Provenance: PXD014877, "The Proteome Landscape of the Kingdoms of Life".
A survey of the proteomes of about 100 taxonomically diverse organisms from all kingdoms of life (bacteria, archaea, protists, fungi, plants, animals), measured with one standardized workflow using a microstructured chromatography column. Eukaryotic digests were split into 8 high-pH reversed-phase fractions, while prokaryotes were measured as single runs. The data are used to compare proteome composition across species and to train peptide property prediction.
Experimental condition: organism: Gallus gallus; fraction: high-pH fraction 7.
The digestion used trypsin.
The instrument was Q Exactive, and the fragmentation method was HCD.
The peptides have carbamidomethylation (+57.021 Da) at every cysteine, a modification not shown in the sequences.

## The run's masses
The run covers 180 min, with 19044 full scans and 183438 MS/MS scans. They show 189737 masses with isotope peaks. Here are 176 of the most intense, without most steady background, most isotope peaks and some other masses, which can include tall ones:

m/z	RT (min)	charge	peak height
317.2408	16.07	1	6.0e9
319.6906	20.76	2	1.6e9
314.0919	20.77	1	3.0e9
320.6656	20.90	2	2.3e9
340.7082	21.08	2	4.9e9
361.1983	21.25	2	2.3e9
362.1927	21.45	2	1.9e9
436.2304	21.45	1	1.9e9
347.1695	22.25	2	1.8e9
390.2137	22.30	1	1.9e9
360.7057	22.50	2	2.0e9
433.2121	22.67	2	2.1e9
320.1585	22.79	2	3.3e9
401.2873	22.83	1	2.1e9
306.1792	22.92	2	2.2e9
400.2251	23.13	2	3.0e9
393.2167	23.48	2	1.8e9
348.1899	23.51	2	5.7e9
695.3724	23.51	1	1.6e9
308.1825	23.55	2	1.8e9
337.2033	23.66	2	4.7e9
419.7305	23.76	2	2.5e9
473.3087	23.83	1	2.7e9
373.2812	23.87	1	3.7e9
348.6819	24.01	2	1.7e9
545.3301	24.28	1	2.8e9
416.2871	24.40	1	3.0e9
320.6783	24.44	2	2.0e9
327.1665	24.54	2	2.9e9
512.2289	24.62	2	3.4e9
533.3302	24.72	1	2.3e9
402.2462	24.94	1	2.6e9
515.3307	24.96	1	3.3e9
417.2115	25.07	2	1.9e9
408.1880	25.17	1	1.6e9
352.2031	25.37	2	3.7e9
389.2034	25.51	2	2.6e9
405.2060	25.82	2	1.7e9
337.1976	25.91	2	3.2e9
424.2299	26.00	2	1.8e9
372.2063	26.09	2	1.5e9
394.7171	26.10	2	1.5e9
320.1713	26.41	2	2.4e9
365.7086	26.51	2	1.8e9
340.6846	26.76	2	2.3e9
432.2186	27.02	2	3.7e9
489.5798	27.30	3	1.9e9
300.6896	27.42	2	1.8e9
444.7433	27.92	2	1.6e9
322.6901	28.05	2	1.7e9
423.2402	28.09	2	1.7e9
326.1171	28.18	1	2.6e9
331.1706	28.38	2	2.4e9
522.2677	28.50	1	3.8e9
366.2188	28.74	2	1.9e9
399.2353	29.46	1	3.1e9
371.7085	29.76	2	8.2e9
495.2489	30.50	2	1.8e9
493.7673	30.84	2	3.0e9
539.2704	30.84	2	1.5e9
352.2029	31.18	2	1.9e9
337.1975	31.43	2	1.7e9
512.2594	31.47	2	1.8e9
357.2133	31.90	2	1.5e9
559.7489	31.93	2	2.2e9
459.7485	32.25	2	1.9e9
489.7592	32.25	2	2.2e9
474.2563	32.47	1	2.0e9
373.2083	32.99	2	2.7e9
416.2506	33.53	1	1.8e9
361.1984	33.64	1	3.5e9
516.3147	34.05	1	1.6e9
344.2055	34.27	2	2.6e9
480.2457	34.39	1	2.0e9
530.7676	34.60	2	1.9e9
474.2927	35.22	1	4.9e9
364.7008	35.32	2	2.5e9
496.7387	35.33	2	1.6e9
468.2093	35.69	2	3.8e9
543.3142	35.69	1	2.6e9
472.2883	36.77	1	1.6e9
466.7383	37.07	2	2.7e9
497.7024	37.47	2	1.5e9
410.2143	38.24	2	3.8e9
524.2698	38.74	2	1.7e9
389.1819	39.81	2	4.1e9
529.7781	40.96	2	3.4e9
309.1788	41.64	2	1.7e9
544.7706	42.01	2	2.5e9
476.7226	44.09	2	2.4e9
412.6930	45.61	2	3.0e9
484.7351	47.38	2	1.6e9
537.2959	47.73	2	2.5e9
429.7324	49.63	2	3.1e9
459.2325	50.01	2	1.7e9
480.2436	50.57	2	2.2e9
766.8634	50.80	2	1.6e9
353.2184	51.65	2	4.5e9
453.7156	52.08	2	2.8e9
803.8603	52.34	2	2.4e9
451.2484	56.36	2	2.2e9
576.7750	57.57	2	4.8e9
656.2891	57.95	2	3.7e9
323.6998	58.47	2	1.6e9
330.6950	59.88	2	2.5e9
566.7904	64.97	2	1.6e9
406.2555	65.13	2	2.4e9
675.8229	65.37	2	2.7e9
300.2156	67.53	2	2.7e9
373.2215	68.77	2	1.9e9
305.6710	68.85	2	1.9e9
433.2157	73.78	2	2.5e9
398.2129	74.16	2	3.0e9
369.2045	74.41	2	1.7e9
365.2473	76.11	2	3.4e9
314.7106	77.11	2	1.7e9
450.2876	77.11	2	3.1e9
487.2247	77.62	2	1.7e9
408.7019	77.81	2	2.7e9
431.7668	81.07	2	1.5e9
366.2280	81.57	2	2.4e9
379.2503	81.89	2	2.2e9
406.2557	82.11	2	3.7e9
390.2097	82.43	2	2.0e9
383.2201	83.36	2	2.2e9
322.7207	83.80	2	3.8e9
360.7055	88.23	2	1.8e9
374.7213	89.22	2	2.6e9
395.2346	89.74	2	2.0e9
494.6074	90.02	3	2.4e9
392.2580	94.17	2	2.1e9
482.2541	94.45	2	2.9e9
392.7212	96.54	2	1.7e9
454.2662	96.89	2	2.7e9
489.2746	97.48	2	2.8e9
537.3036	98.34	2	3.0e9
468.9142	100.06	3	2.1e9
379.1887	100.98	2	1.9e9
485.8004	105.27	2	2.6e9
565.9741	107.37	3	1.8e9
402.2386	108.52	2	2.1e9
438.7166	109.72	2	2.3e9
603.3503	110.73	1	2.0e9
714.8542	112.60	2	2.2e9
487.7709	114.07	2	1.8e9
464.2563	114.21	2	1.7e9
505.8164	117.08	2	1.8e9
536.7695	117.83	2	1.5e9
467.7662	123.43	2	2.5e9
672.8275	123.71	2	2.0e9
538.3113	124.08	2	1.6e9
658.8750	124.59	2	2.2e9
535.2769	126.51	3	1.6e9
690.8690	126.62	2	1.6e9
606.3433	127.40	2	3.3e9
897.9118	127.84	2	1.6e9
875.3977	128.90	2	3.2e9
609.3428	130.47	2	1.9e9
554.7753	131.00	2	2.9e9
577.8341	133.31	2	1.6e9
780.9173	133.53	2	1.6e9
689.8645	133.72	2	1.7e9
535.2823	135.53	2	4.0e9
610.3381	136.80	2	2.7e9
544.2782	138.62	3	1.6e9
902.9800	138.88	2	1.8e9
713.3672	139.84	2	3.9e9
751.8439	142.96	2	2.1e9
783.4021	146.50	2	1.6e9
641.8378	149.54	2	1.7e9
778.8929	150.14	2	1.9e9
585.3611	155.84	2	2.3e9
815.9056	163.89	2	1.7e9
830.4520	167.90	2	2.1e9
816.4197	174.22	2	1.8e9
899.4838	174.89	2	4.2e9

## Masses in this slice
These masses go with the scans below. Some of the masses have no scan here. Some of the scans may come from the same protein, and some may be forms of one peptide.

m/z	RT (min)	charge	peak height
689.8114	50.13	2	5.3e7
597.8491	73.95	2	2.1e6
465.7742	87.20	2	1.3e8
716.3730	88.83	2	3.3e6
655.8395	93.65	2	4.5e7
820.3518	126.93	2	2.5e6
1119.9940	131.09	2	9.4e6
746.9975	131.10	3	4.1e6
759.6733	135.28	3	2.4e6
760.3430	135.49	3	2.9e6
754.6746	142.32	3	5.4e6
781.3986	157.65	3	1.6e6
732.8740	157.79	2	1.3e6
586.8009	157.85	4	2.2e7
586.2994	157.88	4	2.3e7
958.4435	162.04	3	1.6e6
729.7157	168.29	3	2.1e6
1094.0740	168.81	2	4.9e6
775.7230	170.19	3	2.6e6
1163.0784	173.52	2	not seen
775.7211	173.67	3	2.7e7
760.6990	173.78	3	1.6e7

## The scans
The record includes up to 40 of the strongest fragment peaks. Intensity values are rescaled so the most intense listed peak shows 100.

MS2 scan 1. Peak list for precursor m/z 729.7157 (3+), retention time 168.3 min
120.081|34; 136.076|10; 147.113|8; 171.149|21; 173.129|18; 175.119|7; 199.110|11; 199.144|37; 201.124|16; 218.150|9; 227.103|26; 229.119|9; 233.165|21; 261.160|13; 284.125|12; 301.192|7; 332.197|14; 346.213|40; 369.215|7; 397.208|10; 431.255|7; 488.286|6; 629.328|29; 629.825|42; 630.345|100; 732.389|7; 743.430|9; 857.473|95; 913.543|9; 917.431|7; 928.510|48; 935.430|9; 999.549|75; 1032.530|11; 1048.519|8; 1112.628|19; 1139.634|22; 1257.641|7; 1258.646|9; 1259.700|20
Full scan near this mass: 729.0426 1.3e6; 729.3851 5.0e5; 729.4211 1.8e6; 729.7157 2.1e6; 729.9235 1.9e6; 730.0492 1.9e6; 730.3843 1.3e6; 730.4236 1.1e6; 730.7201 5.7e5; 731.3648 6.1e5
Rank 1: EVIGMYNQLPEGLIPPTTSK (90%)
Protein: Beta-galactosidase (GLB1, A0A8V0Z0Z6)
Interpreted peaks:
630.345 → y6
1139.634 → y11
201.124 → a2
284.125 → int PEG
136.076 → imm(Y)
397.208 → int LPEG
743.430 → y7
229.119 → b2
913.543 → y9
935.430 → b8
147.113 → y1
1048.519 → b9

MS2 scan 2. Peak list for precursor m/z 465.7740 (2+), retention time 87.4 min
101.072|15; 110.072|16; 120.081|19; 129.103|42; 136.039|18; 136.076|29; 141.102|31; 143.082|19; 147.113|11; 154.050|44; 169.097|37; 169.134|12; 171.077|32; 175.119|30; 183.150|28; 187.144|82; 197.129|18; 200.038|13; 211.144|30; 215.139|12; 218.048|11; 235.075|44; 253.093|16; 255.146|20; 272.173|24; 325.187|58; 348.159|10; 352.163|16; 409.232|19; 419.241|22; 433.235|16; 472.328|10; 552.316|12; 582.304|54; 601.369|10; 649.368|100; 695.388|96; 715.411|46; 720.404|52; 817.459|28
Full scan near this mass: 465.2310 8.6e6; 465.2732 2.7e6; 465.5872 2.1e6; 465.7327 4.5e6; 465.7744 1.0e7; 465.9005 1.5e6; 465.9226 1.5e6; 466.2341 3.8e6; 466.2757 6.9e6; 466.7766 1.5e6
Rank 1: TLNEILAR picked at isotope +1 (80%)
Protein: Beta-galactosidase (GLB1, A0A8V0Z0Z6), if the peptide is right
Interpreted peaks:
187.144 → a2
715.411 → y6
175.119 → y1
197.129 → b2-H2O
215.139 → b2
601.369 → y5
472.328 → y4

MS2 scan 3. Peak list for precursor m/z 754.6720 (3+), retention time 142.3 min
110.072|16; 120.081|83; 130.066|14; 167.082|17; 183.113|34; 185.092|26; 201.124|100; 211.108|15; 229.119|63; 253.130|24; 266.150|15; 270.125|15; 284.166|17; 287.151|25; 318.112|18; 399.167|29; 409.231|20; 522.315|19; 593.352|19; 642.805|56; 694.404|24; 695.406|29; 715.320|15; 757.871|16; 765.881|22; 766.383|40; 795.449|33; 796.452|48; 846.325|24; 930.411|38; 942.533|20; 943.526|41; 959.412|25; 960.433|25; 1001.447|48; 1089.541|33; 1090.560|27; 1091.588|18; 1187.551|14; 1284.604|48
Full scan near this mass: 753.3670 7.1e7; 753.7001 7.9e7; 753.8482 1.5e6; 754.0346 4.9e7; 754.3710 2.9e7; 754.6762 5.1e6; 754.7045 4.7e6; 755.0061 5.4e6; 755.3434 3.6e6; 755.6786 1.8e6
Rank 1: QWTMMEGLPSVASQDANMHK picked at isotope +1 (80%); else Q[Deamidated]WTMMEGLPSVASQDANMHK (10%)
Protein: Trinucleotide repeat containing adaptor 6B (A0A8V0YHR3)
Interpreted peaks, assuming the first:
642.805 → y12^2
1284.604 → y12
1001.447 → y9
930.411 → y8
399.167 → b3-NH3
959.412 → b8-H2O
287.151 → a2
846.325 → b7-H2O
318.112 → int MEG
110.072 → imm(H)
715.320 → y6
1187.551 → y11

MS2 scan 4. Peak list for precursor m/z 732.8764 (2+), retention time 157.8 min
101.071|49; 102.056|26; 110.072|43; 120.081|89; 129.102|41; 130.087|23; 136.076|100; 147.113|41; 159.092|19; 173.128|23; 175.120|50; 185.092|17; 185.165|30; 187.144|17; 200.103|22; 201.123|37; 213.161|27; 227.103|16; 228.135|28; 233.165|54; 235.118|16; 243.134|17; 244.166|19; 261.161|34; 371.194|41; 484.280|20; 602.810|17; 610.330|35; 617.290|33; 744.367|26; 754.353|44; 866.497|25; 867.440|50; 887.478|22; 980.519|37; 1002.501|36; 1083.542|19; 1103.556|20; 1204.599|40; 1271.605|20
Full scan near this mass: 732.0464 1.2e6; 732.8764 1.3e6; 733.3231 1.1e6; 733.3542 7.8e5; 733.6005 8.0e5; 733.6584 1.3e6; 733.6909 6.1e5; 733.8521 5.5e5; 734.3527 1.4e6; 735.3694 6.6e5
Rank 1: LFTTDGASQFHLK (90%)
Protein: Beta-galactosidase (GLB1, A0A8V0Z0Z6)
Interpreted peaks:
120.081 → imm(F)
233.165 → a2
101.071 → imm(Q)
110.072 → imm(H)
129.102 → y1-H2O
147.113 → y1
1204.599 → y11
1002.501 → y9
261.161 → b2
617.290 → b6-H2O
130.087 → y1-NH3
887.478 → y8
1103.556 → y10
602.810 → y11^2

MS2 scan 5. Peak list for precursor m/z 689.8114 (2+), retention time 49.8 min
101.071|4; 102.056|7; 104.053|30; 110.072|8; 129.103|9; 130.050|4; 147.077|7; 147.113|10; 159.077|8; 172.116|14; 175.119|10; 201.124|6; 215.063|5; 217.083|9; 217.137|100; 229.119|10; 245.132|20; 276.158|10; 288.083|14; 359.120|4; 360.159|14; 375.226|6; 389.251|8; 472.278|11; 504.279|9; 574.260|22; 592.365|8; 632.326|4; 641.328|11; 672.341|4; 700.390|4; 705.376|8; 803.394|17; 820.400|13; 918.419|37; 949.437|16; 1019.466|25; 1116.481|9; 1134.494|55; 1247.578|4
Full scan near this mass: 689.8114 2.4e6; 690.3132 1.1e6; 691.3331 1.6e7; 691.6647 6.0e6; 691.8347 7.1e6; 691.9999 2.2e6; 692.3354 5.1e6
Rank 1: MLDTDGNEQVEK (99%)
Protein: Mitochondrial calcium uptake 2 (MICU2, E1C179)
Interpreted peaks:
217.137 → a2
1134.494 → y10
918.419 → y8
104.053 → imm(M)
1019.466 → y9
245.132 → b2
803.394 → y7
360.159 → b3
147.113 → y1
229.119 → int LD
276.158 → y2
217.083 → int DT
129.103 → y1-H2O
1116.481 → y10-H2O
102.056 → imm(E)
201.124 → int LD-CO
375.226 → y3
632.326 → y5
1247.578 → y11
101.071 → imm(Q)

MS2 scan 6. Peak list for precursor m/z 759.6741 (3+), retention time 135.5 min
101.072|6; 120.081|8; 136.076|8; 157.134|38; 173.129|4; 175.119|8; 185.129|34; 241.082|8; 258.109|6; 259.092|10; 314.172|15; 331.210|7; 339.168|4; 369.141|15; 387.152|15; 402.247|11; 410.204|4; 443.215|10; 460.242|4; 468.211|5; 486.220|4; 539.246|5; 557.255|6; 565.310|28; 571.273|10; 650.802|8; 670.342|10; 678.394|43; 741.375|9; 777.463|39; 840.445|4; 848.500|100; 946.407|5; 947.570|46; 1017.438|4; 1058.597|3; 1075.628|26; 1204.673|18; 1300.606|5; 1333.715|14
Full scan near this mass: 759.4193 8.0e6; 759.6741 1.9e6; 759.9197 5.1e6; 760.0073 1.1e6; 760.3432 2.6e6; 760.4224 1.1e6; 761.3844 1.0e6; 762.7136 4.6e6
Rank 1: QWTMMEGLPSVASQDANM[Oxidation]HK (60%)
Protein: Trinucleotide repeat containing adaptor 6B (A0A8V0YHR3), if the peptide is right
Interpreted peaks:
650.802 → y12^2
101.072 → a1
1300.606 → y12
946.407 → y8
1017.438 → y9
Looks chimeric with: AIEEQVAVIYAGVR, charge 2, m/z 759.42; its peaks: y1 175.119, b2 185.129, b3 314.172, y3 331.210, y4 402.247, b4 443.215, y5 565.310, b5 571.273, b6 670.342, y6 678.394, b7 741.375, y7 777.463, b8 840.445, y8 848.500, y9 947.570, y10 1075.628, y11 1204.673, y12 1333.715

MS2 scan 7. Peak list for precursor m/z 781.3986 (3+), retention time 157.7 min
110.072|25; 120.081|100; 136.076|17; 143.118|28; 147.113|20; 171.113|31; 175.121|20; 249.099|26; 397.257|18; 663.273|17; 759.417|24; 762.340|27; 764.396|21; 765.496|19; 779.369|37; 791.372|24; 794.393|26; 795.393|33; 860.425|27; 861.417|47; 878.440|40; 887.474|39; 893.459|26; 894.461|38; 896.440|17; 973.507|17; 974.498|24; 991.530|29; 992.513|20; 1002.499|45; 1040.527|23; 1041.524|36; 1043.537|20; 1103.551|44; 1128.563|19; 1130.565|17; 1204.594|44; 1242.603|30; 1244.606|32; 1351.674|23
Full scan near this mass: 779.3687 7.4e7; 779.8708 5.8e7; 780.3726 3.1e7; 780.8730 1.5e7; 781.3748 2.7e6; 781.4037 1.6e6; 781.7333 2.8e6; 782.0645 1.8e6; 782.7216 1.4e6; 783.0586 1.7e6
Compared with scan 4, the neutral mass is about 877.44 Da heavier. Recurring here: scan 4's y1, y8, y9, y10 and y11.
Rank 1: QHLGDEVVLFTTDGASQFHLK (99%)
Protein: Beta-galactosidase (GLB1, A0A8V0Z0Z6)
Interpreted peaks:
120.081 → imm(F)
861.417 → b8-NH3
1002.499 → y9
1204.594 → y11
1103.551 → y10
878.440 → b8
887.474 → y8
779.369 → b7
171.113 → int LG
991.530 → b9
143.118 → int LG-CO
762.340 → b7-NH3
860.425 → b8-H2O
249.099 → b2-NH3
110.072 → imm(H)
974.498 → b9-NH3
759.417 → y6
1351.674 → y12
147.113 → y1
397.257 → y3
663.273 → b6-NH3
973.507 → b9-H2O

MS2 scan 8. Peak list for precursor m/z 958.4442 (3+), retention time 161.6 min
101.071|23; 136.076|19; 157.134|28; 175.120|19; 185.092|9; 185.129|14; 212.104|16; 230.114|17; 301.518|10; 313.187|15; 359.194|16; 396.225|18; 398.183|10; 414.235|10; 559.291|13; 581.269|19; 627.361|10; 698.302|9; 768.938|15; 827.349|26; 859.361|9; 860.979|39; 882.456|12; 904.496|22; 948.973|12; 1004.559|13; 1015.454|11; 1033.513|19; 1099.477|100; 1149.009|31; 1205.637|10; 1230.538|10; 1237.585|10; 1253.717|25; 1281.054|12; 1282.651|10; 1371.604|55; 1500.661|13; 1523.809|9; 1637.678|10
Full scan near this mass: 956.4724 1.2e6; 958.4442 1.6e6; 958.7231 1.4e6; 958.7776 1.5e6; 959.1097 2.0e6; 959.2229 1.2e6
Rank 1: AIQTYVPWNYHEPQMGVYDFSGDR (90%)
Protein: Beta-galactosidase (GLB1, A0A8V0Z0Z6)
Interpreted peaks:
1099.477 → y18^2
1371.604 → y12
1149.009 → y19^2
157.134 → a2
827.349 → int PWNYHE
101.071 → imm(Q)
581.269 → y5
136.076 → imm(Y)
175.120 → y1
396.225 → b4-H2O
230.114 → int QT
212.104 → int QT-H2O
313.187 → b3
185.129 → b2
1500.661 → y13
559.291 → b5-H2O
1281.054 → y21^2
1015.454 → y9
414.235 → b4
398.183 → int PWN
1230.538 → y20^2
859.361 → y7
698.302 → int PWNYH

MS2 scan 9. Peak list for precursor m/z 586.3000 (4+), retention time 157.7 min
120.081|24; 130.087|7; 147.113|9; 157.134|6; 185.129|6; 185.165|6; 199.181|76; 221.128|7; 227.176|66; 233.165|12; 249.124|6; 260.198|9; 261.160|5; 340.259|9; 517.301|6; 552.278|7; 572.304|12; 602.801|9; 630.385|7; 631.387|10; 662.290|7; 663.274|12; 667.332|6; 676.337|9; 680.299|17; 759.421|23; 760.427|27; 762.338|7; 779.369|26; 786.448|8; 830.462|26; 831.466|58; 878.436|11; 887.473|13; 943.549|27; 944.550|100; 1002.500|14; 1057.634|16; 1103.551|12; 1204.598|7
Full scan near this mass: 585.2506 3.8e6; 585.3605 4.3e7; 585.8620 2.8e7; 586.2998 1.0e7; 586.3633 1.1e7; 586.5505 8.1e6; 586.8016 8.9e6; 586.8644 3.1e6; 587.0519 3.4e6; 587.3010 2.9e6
Same neutral mass as scan 7, in a different charge state and at about the same time. The peaks in common include scan 7's b7, b8, y1, y6, y8, y9, y10 and y11.
Rank 1: QHLGDEVVLFTTDGASQFHLK (99%)
Protein: Beta-galactosidase (GLB1, A0A8V0Z0Z6)
Interpreted peaks:
830.462 → y7
779.369 → b7
120.081 → imm(F)
759.421 → y6
680.299 → b6
1002.500 → y9
887.473 → y8
1103.551 → y10
663.274 → b6-NH3
878.436 → b8
147.113 → y1
676.337 → y12^2
260.198 → y2
602.801 → y11^2
130.087 → y1-NH3
1204.598 → y11
552.278 → y10^2
762.338 → b7-NH3
662.290 → b6-H2O
667.332 → y12-H2O^2
Looks chimeric with: ILLAELEQLK, charge 2, m/z 585.36; its peaks: b2 227.176, b3 340.259, y4 517.301, y5 630.385, y8 943.549

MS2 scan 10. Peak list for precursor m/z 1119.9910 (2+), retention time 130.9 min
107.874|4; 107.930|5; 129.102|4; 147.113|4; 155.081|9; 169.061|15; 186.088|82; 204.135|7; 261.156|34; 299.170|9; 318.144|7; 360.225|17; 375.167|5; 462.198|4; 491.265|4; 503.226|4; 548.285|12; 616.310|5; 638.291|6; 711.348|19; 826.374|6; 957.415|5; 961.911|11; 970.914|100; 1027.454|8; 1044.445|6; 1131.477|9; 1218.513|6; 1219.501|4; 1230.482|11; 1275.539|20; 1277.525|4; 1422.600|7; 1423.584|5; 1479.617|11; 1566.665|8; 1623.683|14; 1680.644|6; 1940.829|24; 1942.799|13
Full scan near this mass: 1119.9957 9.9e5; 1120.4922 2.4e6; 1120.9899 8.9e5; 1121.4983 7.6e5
Rank 1: GQIPGYGSGFGSSSMDYGMVGGK (99%)
Protein: Trinucleotide repeat containing adaptor 6B (A0A8V0YHR3)
Interpreted peaks:
970.914 → y20^2
186.088 → b2
261.156 → y3
1940.829 → y20
1275.539 → y13
711.348 → y7
360.225 → y4
169.061 → b2-NH3
1623.683 → y17
548.285 → y6
961.911 → y20-H2O^2
1479.617 → y15
299.170 → b3
155.081 → int PG
1131.477 → y11
1566.665 → y16
1027.454 → y21^2
204.135 → y2
318.144 → int PGY
1422.600 → y14
826.374 → y8
1044.445 → y10
1218.513 → y12
375.167 → int PGYG
957.415 → y9
616.310 → b6
147.113 → y1
129.102 → y1-H2O
462.198 → int PGYGS
491.265 → y5

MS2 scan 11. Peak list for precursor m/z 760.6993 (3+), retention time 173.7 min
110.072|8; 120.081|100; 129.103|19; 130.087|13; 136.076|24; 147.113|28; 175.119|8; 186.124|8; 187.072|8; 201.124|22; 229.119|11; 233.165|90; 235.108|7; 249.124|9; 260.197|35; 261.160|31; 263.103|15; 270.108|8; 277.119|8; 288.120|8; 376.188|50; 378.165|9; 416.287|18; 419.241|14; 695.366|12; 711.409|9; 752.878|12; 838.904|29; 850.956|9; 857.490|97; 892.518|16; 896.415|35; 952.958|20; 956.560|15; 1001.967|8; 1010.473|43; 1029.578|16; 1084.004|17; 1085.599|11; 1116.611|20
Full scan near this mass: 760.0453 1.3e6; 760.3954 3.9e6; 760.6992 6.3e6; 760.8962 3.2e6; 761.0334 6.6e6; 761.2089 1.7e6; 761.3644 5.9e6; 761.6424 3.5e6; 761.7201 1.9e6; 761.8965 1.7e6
Rank 1: IFDLDGDDCLSHSEFLGVLK (99%)
Protein: Mitochondrial calcium uptake 2 (MICU2, E1C179)
Interpreted peaks:
120.081 → imm(F)
233.165 → a2
376.188 → b3
1010.473 → y18^2
896.415 → y16^2
260.197 → y2
261.160 → b2
838.904 → y15^2
147.113 → y1
201.124 → int LS
952.958 → y17^2
1116.611 → y10
129.103 → y1-H2O
416.287 → y4
1084.004 → y19^2
892.518 → y8
1029.578 → y9
263.103 → int FD
130.087 → y1-NH3
695.366 → y12^2
752.878 → y13^2
229.119 → int DL
249.124 → int EF-CO
110.072 → imm(H)
277.119 → int EF
1001.967 → y18-NH3^2
235.108 → int FD-CO

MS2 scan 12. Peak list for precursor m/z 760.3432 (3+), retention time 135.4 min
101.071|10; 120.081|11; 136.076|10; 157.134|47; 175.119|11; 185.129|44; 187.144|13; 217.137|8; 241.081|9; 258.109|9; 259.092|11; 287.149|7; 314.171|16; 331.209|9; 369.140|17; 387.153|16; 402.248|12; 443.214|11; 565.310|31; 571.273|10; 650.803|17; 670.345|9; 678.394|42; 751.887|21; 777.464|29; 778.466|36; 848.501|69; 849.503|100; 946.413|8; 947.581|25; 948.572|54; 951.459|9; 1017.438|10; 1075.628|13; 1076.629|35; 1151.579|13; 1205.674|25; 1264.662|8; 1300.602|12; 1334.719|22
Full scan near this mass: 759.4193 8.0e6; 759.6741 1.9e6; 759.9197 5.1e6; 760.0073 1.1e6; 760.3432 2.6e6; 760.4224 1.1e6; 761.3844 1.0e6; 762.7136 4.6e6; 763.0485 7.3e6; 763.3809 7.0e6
Rank 1: QWTMMEGLPSVASQDANM[Oxidation]HK picked at isotope +2 (60%)
Protein: Trinucleotide repeat containing adaptor 6B (A0A8V0YHR3), if the peptide is right
Interpreted peaks:
650.803 → y12^2
1300.602 → y12
1017.438 → y9
101.071 → a1
946.413 → y8
287.149 → a2

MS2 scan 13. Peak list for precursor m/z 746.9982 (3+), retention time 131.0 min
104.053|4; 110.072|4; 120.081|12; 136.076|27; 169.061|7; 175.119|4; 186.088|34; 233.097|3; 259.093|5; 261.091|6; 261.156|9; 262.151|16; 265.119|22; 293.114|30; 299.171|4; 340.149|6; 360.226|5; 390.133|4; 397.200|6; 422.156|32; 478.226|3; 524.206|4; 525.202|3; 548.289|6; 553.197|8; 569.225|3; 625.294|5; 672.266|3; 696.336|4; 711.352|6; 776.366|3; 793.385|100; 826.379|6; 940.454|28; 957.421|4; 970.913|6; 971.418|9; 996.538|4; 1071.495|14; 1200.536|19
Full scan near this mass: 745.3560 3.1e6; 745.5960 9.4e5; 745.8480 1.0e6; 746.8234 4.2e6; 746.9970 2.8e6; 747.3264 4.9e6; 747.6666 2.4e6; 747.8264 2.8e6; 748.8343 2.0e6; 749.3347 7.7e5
The same neutral mass as scan 10, at another charge and at about the same time. The peaks in common include scan 10's b3, y3, y4, y6, y7, y8, y9 and y20^2.
Rank 1: GQIPGYGSGFGSSSMDYGMVGGK (90%)
Protein: Trinucleotide repeat containing adaptor 6B (A0A8V0YHR3)
Interpreted peaks:
186.088 → b2
136.076 → imm(Y)
120.081 → imm(F)
261.156 → y3
971.418 → y20^2 13C
169.061 → b2-NH3
970.913 → y20^2
826.379 → y8
548.289 → y6
711.352 → y7
360.226 → y4
299.171 → b3
104.053 → imm(M)
957.421 → y9

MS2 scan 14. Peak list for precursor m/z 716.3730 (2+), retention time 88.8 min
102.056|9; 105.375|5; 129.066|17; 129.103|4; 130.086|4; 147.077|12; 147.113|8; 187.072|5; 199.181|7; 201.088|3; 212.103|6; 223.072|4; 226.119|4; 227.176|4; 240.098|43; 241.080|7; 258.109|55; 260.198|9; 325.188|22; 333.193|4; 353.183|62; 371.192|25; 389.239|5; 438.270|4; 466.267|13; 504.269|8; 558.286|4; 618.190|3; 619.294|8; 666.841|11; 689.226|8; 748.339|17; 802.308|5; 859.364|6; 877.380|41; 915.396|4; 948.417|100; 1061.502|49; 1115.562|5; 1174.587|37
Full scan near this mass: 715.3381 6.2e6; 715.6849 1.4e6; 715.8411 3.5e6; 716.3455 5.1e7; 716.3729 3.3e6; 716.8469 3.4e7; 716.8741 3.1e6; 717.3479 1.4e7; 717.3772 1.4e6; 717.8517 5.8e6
Rank 1: QQMERQNKELK (80%)
Interpreted peaks:
240.098 → b2-NH3
102.056 → imm(E)
260.198 → y2
147.113 → y1
389.239 → y3
130.086 → y1-NH3
129.103 → y1-H2O
915.396 → b7

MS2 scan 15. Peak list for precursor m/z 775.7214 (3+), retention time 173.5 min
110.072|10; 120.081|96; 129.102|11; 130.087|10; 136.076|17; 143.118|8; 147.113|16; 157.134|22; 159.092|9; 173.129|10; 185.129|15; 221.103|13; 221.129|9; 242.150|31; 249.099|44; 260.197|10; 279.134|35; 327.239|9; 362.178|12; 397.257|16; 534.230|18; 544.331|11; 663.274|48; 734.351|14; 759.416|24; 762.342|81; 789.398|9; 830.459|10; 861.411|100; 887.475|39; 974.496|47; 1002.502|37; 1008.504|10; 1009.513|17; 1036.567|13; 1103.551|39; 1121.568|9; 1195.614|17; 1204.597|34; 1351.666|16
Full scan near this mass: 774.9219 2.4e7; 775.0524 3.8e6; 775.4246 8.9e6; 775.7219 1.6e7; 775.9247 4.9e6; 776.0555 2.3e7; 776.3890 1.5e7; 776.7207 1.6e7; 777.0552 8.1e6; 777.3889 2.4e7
Relative to scan 9, the neutral mass is about 17.03 Da lighter. Shared peaks include that scan's y1, y2, y6, y7, y8, y9, y10 and y11. Moved by the same mass: scan 9's b6 to 663.274, b7 to 762.342, b8 to 861.411.
Rank 1: [Gln->pyro-Glu]-QHLGDEVVLFTTDGASQFHLK (99%)
Protein: Beta-galactosidase (GLB1, A0A8V0Z0Z6)
Interpreted peaks:
861.411 → b8
120.081 → imm(F)
762.342 → b7
663.274 → b6
974.496 → b9
249.099 → b2
887.475 → y8
1103.551 → y10
1002.502 → y9
1204.597 → y11
759.416 → y6
534.230 → b5
397.257 → y3
1351.666 → y12
147.113 → y1
734.351 → a7
221.103 → a2
129.102 → y1-H2O
130.087 → y1-NH3
830.459 → y7
110.072 → imm(H)
260.197 → y2
1121.568 → b10

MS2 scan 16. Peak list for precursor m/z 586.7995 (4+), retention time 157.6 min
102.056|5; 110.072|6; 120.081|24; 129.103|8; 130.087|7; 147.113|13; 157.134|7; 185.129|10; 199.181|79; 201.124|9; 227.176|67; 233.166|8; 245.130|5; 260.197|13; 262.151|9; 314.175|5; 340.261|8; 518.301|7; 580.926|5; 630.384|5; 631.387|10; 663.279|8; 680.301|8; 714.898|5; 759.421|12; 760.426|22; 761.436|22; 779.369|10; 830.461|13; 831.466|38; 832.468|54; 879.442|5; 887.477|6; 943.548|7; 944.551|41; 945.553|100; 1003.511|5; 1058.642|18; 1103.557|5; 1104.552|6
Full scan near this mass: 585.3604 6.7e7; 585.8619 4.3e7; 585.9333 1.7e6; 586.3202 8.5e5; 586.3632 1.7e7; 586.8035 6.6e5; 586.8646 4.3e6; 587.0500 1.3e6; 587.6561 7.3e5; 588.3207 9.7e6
Rank 1: QHLGDEVVLFTTDGASQFHLK picked at isotope +2 (90%)
Protein: Beta-galactosidase (GLB1, A0A8V0Z0Z6)
Interpreted peaks:
832.468 → y7 13C2
831.466 → y7 13C
120.081 → imm(F)
761.436 → y6 13C2
760.426 → y6 13C
830.461 → y7
260.197 → y2
147.113 → y1
759.421 → y6
779.369 → b7
680.301 → b6
663.279 → b6-NH3
129.103 → y1-H2O
130.087 → y1-NH3
110.072 → imm(H)
1104.552 → y10 13C
887.477 → y8
102.056 → imm(E)
1103.557 → y10

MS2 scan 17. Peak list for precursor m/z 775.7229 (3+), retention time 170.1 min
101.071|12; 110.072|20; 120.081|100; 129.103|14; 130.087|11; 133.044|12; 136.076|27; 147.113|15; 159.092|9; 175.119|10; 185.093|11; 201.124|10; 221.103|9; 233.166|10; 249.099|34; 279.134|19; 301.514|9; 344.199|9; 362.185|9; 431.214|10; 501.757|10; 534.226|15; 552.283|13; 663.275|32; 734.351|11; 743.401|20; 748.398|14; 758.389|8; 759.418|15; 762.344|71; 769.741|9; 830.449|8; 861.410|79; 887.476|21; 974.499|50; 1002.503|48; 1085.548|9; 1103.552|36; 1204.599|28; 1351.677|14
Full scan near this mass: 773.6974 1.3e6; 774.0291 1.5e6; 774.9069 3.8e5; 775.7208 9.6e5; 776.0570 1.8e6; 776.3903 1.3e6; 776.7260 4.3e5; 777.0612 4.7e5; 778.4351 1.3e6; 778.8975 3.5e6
Same precursor as scan 15, but 3 min earlier. Shared peaks include scan 15's y1, y6, y7, y8, y9, y10, y11 and y12.
Rank 1: [Gln->pyro-Glu]-QHLGDEVVLFTTDGASQFHLK (99%)
Protein: Beta-galactosidase (GLB1, A0A8V0Z0Z6)
Interpreted peaks:
120.081 → imm(F)
861.410 → b8
762.344 → b7
974.499 → b9
1002.503 → y9
1103.552 → y10
249.099 → b2
663.275 → b6
1204.599 → y11
887.476 → y8
110.072 → imm(H)
759.418 → y6
147.113 → y1
534.226 → b5
129.103 → y1-H2O
1351.677 → y12
552.283 → y10^2
101.071 → imm(Q)
734.351 → a7
130.087 → y1-NH3
431.214 → b8^2
501.757 → y9^2
1085.548 → y10-H2O
221.103 → a2
362.185 → b3
830.449 → y7

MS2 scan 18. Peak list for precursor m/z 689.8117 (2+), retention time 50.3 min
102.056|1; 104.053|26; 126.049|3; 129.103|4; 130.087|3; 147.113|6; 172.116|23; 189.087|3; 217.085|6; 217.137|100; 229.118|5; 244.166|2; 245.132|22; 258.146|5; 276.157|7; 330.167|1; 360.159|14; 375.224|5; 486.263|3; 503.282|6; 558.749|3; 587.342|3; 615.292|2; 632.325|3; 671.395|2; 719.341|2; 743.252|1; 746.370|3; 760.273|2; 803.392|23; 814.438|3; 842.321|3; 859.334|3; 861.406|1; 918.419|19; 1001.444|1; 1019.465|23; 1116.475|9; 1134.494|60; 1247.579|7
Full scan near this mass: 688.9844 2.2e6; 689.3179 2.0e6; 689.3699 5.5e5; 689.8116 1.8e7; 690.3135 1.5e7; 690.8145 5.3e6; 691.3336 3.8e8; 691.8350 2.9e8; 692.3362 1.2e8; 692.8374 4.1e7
Same precursor as scan 5. Recurring here: scan 5's y2, y3, y5, y7, y8, y9, y10 and y11.
Rank 1: MLDTDGNEQVEK (99%)
Protein: Mitochondrial calcium uptake 2 (MICU2, E1C179)
Interpreted peaks:
217.137 → a2
1134.494 → y10
104.053 → imm(M)
1019.465 → y9
803.392 → y7
245.132 → b2
918.419 → y8
360.159 → b3
1116.475 → y10-H2O
1247.579 → y11
276.157 → y2
503.282 → y4
147.113 → y1
375.224 → y3
229.118 → int LD
258.146 → y2-H2O
129.103 → y1-H2O
558.749 → y10-H2O^2
632.325 → y5
746.370 → y6
130.087 → y1-NH3
102.056 → imm(E)
330.167 → int LDT

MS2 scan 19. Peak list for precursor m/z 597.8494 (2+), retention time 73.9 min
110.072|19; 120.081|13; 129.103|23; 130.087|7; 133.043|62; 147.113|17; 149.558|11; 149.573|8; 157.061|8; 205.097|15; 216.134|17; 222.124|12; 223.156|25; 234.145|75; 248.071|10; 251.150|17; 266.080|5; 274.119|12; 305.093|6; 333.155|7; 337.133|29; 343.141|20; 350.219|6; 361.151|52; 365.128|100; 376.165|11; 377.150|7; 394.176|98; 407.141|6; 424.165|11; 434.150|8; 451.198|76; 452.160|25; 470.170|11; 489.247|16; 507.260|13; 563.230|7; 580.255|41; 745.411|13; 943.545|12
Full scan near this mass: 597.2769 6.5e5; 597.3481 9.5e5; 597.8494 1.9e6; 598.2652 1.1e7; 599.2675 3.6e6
Rank 1: HIVVPSETIAK picked at isotope +1 (65%)
Protein: Beta-galactosidase (GLB1, A0A8V0Z0Z6), if the peptide is right
Interpreted peaks:
223.156 → a2
129.103 → y1-H2O
110.072 → imm(H)
147.113 → y1
251.150 → b2
745.411 → y7
943.545 → y9
130.087 → y1-NH3
350.219 → b3

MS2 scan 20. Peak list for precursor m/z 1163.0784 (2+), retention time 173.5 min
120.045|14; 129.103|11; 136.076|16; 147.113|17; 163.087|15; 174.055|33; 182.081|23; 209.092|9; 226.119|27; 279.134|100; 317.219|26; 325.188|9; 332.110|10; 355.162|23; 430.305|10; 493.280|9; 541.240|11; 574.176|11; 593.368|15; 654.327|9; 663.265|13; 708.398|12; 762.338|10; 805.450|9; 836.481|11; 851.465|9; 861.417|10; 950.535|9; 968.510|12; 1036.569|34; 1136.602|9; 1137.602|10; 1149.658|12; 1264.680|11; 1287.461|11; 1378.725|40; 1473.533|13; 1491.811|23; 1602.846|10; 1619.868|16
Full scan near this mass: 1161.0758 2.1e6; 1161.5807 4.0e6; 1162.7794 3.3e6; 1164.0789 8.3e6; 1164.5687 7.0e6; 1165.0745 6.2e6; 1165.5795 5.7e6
Same neutral mass as scan 15, at another charge and at about the same time. Recurring here: that scan's b6, b7, b8 and y1.
Rank 1: [Gln->pyro-Glu]-QHLGDEVVLFTTDGASQFHLK (60%)
Protein: Beta-galactosidase (GLB1, A0A8V0Z0Z6), if the peptide is right
Interpreted peaks:
147.113 → y1
663.265 → b6
129.103 → y1-H2O
861.417 → b8
762.338 → b7

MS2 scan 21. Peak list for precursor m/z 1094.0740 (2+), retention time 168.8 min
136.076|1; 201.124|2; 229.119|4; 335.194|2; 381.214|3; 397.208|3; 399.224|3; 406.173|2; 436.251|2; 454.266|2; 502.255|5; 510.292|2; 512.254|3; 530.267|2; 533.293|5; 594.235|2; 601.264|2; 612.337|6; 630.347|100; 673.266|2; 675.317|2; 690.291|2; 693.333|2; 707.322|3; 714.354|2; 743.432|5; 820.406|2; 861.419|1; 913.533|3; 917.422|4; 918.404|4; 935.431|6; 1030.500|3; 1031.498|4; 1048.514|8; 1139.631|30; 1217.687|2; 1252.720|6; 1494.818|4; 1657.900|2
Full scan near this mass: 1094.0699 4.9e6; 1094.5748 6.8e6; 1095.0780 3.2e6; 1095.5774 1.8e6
Same neutral mass as scan 1, in a different charge state. Recurring here: scan 1's b2, b8, b9, y6, y7, y9 and y11.
Rank 1: EVIGMYNQLPEGLIPPTTSK (99%)
Protein: Beta-galactosidase (GLB1, A0A8V0Z0Z6)
Interpreted peaks:
630.347 → y6
1139.631 → y11
1048.514 → b9
612.337 → y6-H2O
1252.720 → y12
935.431 → b8
533.293 → y5
743.432 → y7
1031.498 → b9-NH3
918.404 → b8-NH3
229.119 → b2
917.422 → b8-H2O
1494.818 → y14
381.214 → b4-H2O
399.224 → b4
1030.500 → b9-H2O
397.208 → int LPEG
913.533 → y9
512.254 → b5-H2O
201.124 → a2
510.292 → int PEGLI
675.317 → b6-H2O
530.267 → b5
406.173 → int YNQ
693.333 → b6
335.194 → y3
136.076 → imm(Y)

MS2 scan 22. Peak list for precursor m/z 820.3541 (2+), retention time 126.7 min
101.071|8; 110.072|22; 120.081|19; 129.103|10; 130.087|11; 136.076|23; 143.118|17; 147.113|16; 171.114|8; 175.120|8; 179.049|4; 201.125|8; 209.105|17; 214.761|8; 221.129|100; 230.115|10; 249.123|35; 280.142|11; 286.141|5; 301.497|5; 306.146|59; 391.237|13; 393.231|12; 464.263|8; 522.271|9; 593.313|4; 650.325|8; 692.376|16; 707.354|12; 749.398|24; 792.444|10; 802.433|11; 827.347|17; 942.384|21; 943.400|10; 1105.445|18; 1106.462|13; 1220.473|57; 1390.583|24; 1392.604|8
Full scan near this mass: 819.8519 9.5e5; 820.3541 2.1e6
Rank 1: TFGIDYDCNCFVK picked at isotope +1 (99%)
Protein: Beta-galactosidase (GLB1, A0A8V0Z0Z6)
Interpreted peaks:
221.129 → a2
306.146 → b3
1220.473 → y9
249.123 → b2
1390.583 → y11
136.076 → imm(Y)
942.384 → y7
120.081 → imm(F)
1105.445 → y8
143.118 → int GI-CO
827.347 → y6
147.113 → y1
130.087 → y1-NH3
129.103 → y1-H2O
171.114 → int GI
286.141 → int GID

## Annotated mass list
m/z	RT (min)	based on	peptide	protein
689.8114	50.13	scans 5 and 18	MLDTDGNEQVEK	MICU2
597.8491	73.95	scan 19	HIVVPSETIAK picked at isotope +1 (uncertain)	GLB1, if the peptide is right
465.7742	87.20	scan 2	TLNEILAR picked at isotope +1 (uncertain)	GLB1, if the peptide is right
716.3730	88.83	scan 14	QQMERQNKELK (uncertain)	-
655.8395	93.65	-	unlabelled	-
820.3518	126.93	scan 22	TFGIDYDCNCFVK picked at isotope +1	GLB1
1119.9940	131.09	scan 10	GQIPGYGSGFGSSSMDYGMVGGK	Trinucleotide repeat containing adaptor 6B (A0A8V0YHR3)
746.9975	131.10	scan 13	GQIPGYGSGFGSSSMDYGMVGGK	Trinucleotide repeat containing adaptor 6B (A0A8V0YHR3)
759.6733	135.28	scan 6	QWTMMEGLPSVASQDANM[Oxidation]HK (uncertain)	Trinucleotide repeat containing adaptor 6B (A0A8V0YHR3), if the peptide is right
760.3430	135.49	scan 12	QWTMMEGLPSVASQDANM[Oxidation]HK picked at isotope +2 (uncertain)	Trinucleotide repeat containing adaptor 6B (A0A8V0YHR3), if the peptide is right
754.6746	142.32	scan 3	QWTMMEGLPSVASQDANMHK picked at isotope +1 (uncertain)	Trinucleotide repeat containing adaptor 6B (A0A8V0YHR3)
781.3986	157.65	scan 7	QHLGDEVVLFTTDGASQFHLK	GLB1
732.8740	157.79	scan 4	LFTTDGASQFHLK	GLB1
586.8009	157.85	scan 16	QHLGDEVVLFTTDGASQFHLK picked at isotope +2	GLB1
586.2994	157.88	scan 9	QHLGDEVVLFTTDGASQFHLK	GLB1
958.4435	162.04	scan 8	AIQTYVPWNYHEPQMGVYDFSGDR	GLB1
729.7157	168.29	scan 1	EVIGMYNQLPEGLIPPTTSK	GLB1
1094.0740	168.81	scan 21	EVIGMYNQLPEGLIPPTTSK	GLB1
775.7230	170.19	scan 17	[Gln->pyro-Glu]-QHLGDEVVLFTTDGASQFHLK	GLB1
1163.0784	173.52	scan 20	[Gln->pyro-Glu]-QHLGDEVVLFTTDGASQFHLK (uncertain)	GLB1, if the peptide is right
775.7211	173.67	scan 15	[Gln->pyro-Glu]-QHLGDEVVLFTTDGASQFHLK	GLB1
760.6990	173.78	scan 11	IFDLDGDDCLSHSEFLGVLK	MICU2

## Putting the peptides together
- Scans 1, 4, 7, 8, 9, 15, 16, 17, 21 and 22: 5 peptides of Beta-galactosidase (GLB1, A0A8V0Z0Z6). These scans cover residues 24-36, 72-95, 202-222 and 345-364 of its 650 residues. Scans 2, 19 and 20 may belong here too.
- Scans 3, 10 and 13: 2 peptides of Trinucleotide repeat containing adaptor 6B (A0A8V0YHR3). These scans cover residues 1395-1417 and 1427-1446 of its 1861 residues. Scans 6 and 12 may belong here too.
- Scans 5, 11 and 18: 2 peptides of Mitochondrial calcium uptake 2 (MICU2, E1C179). These scans cover residues 193-204 and 382-401 of its 443 residues.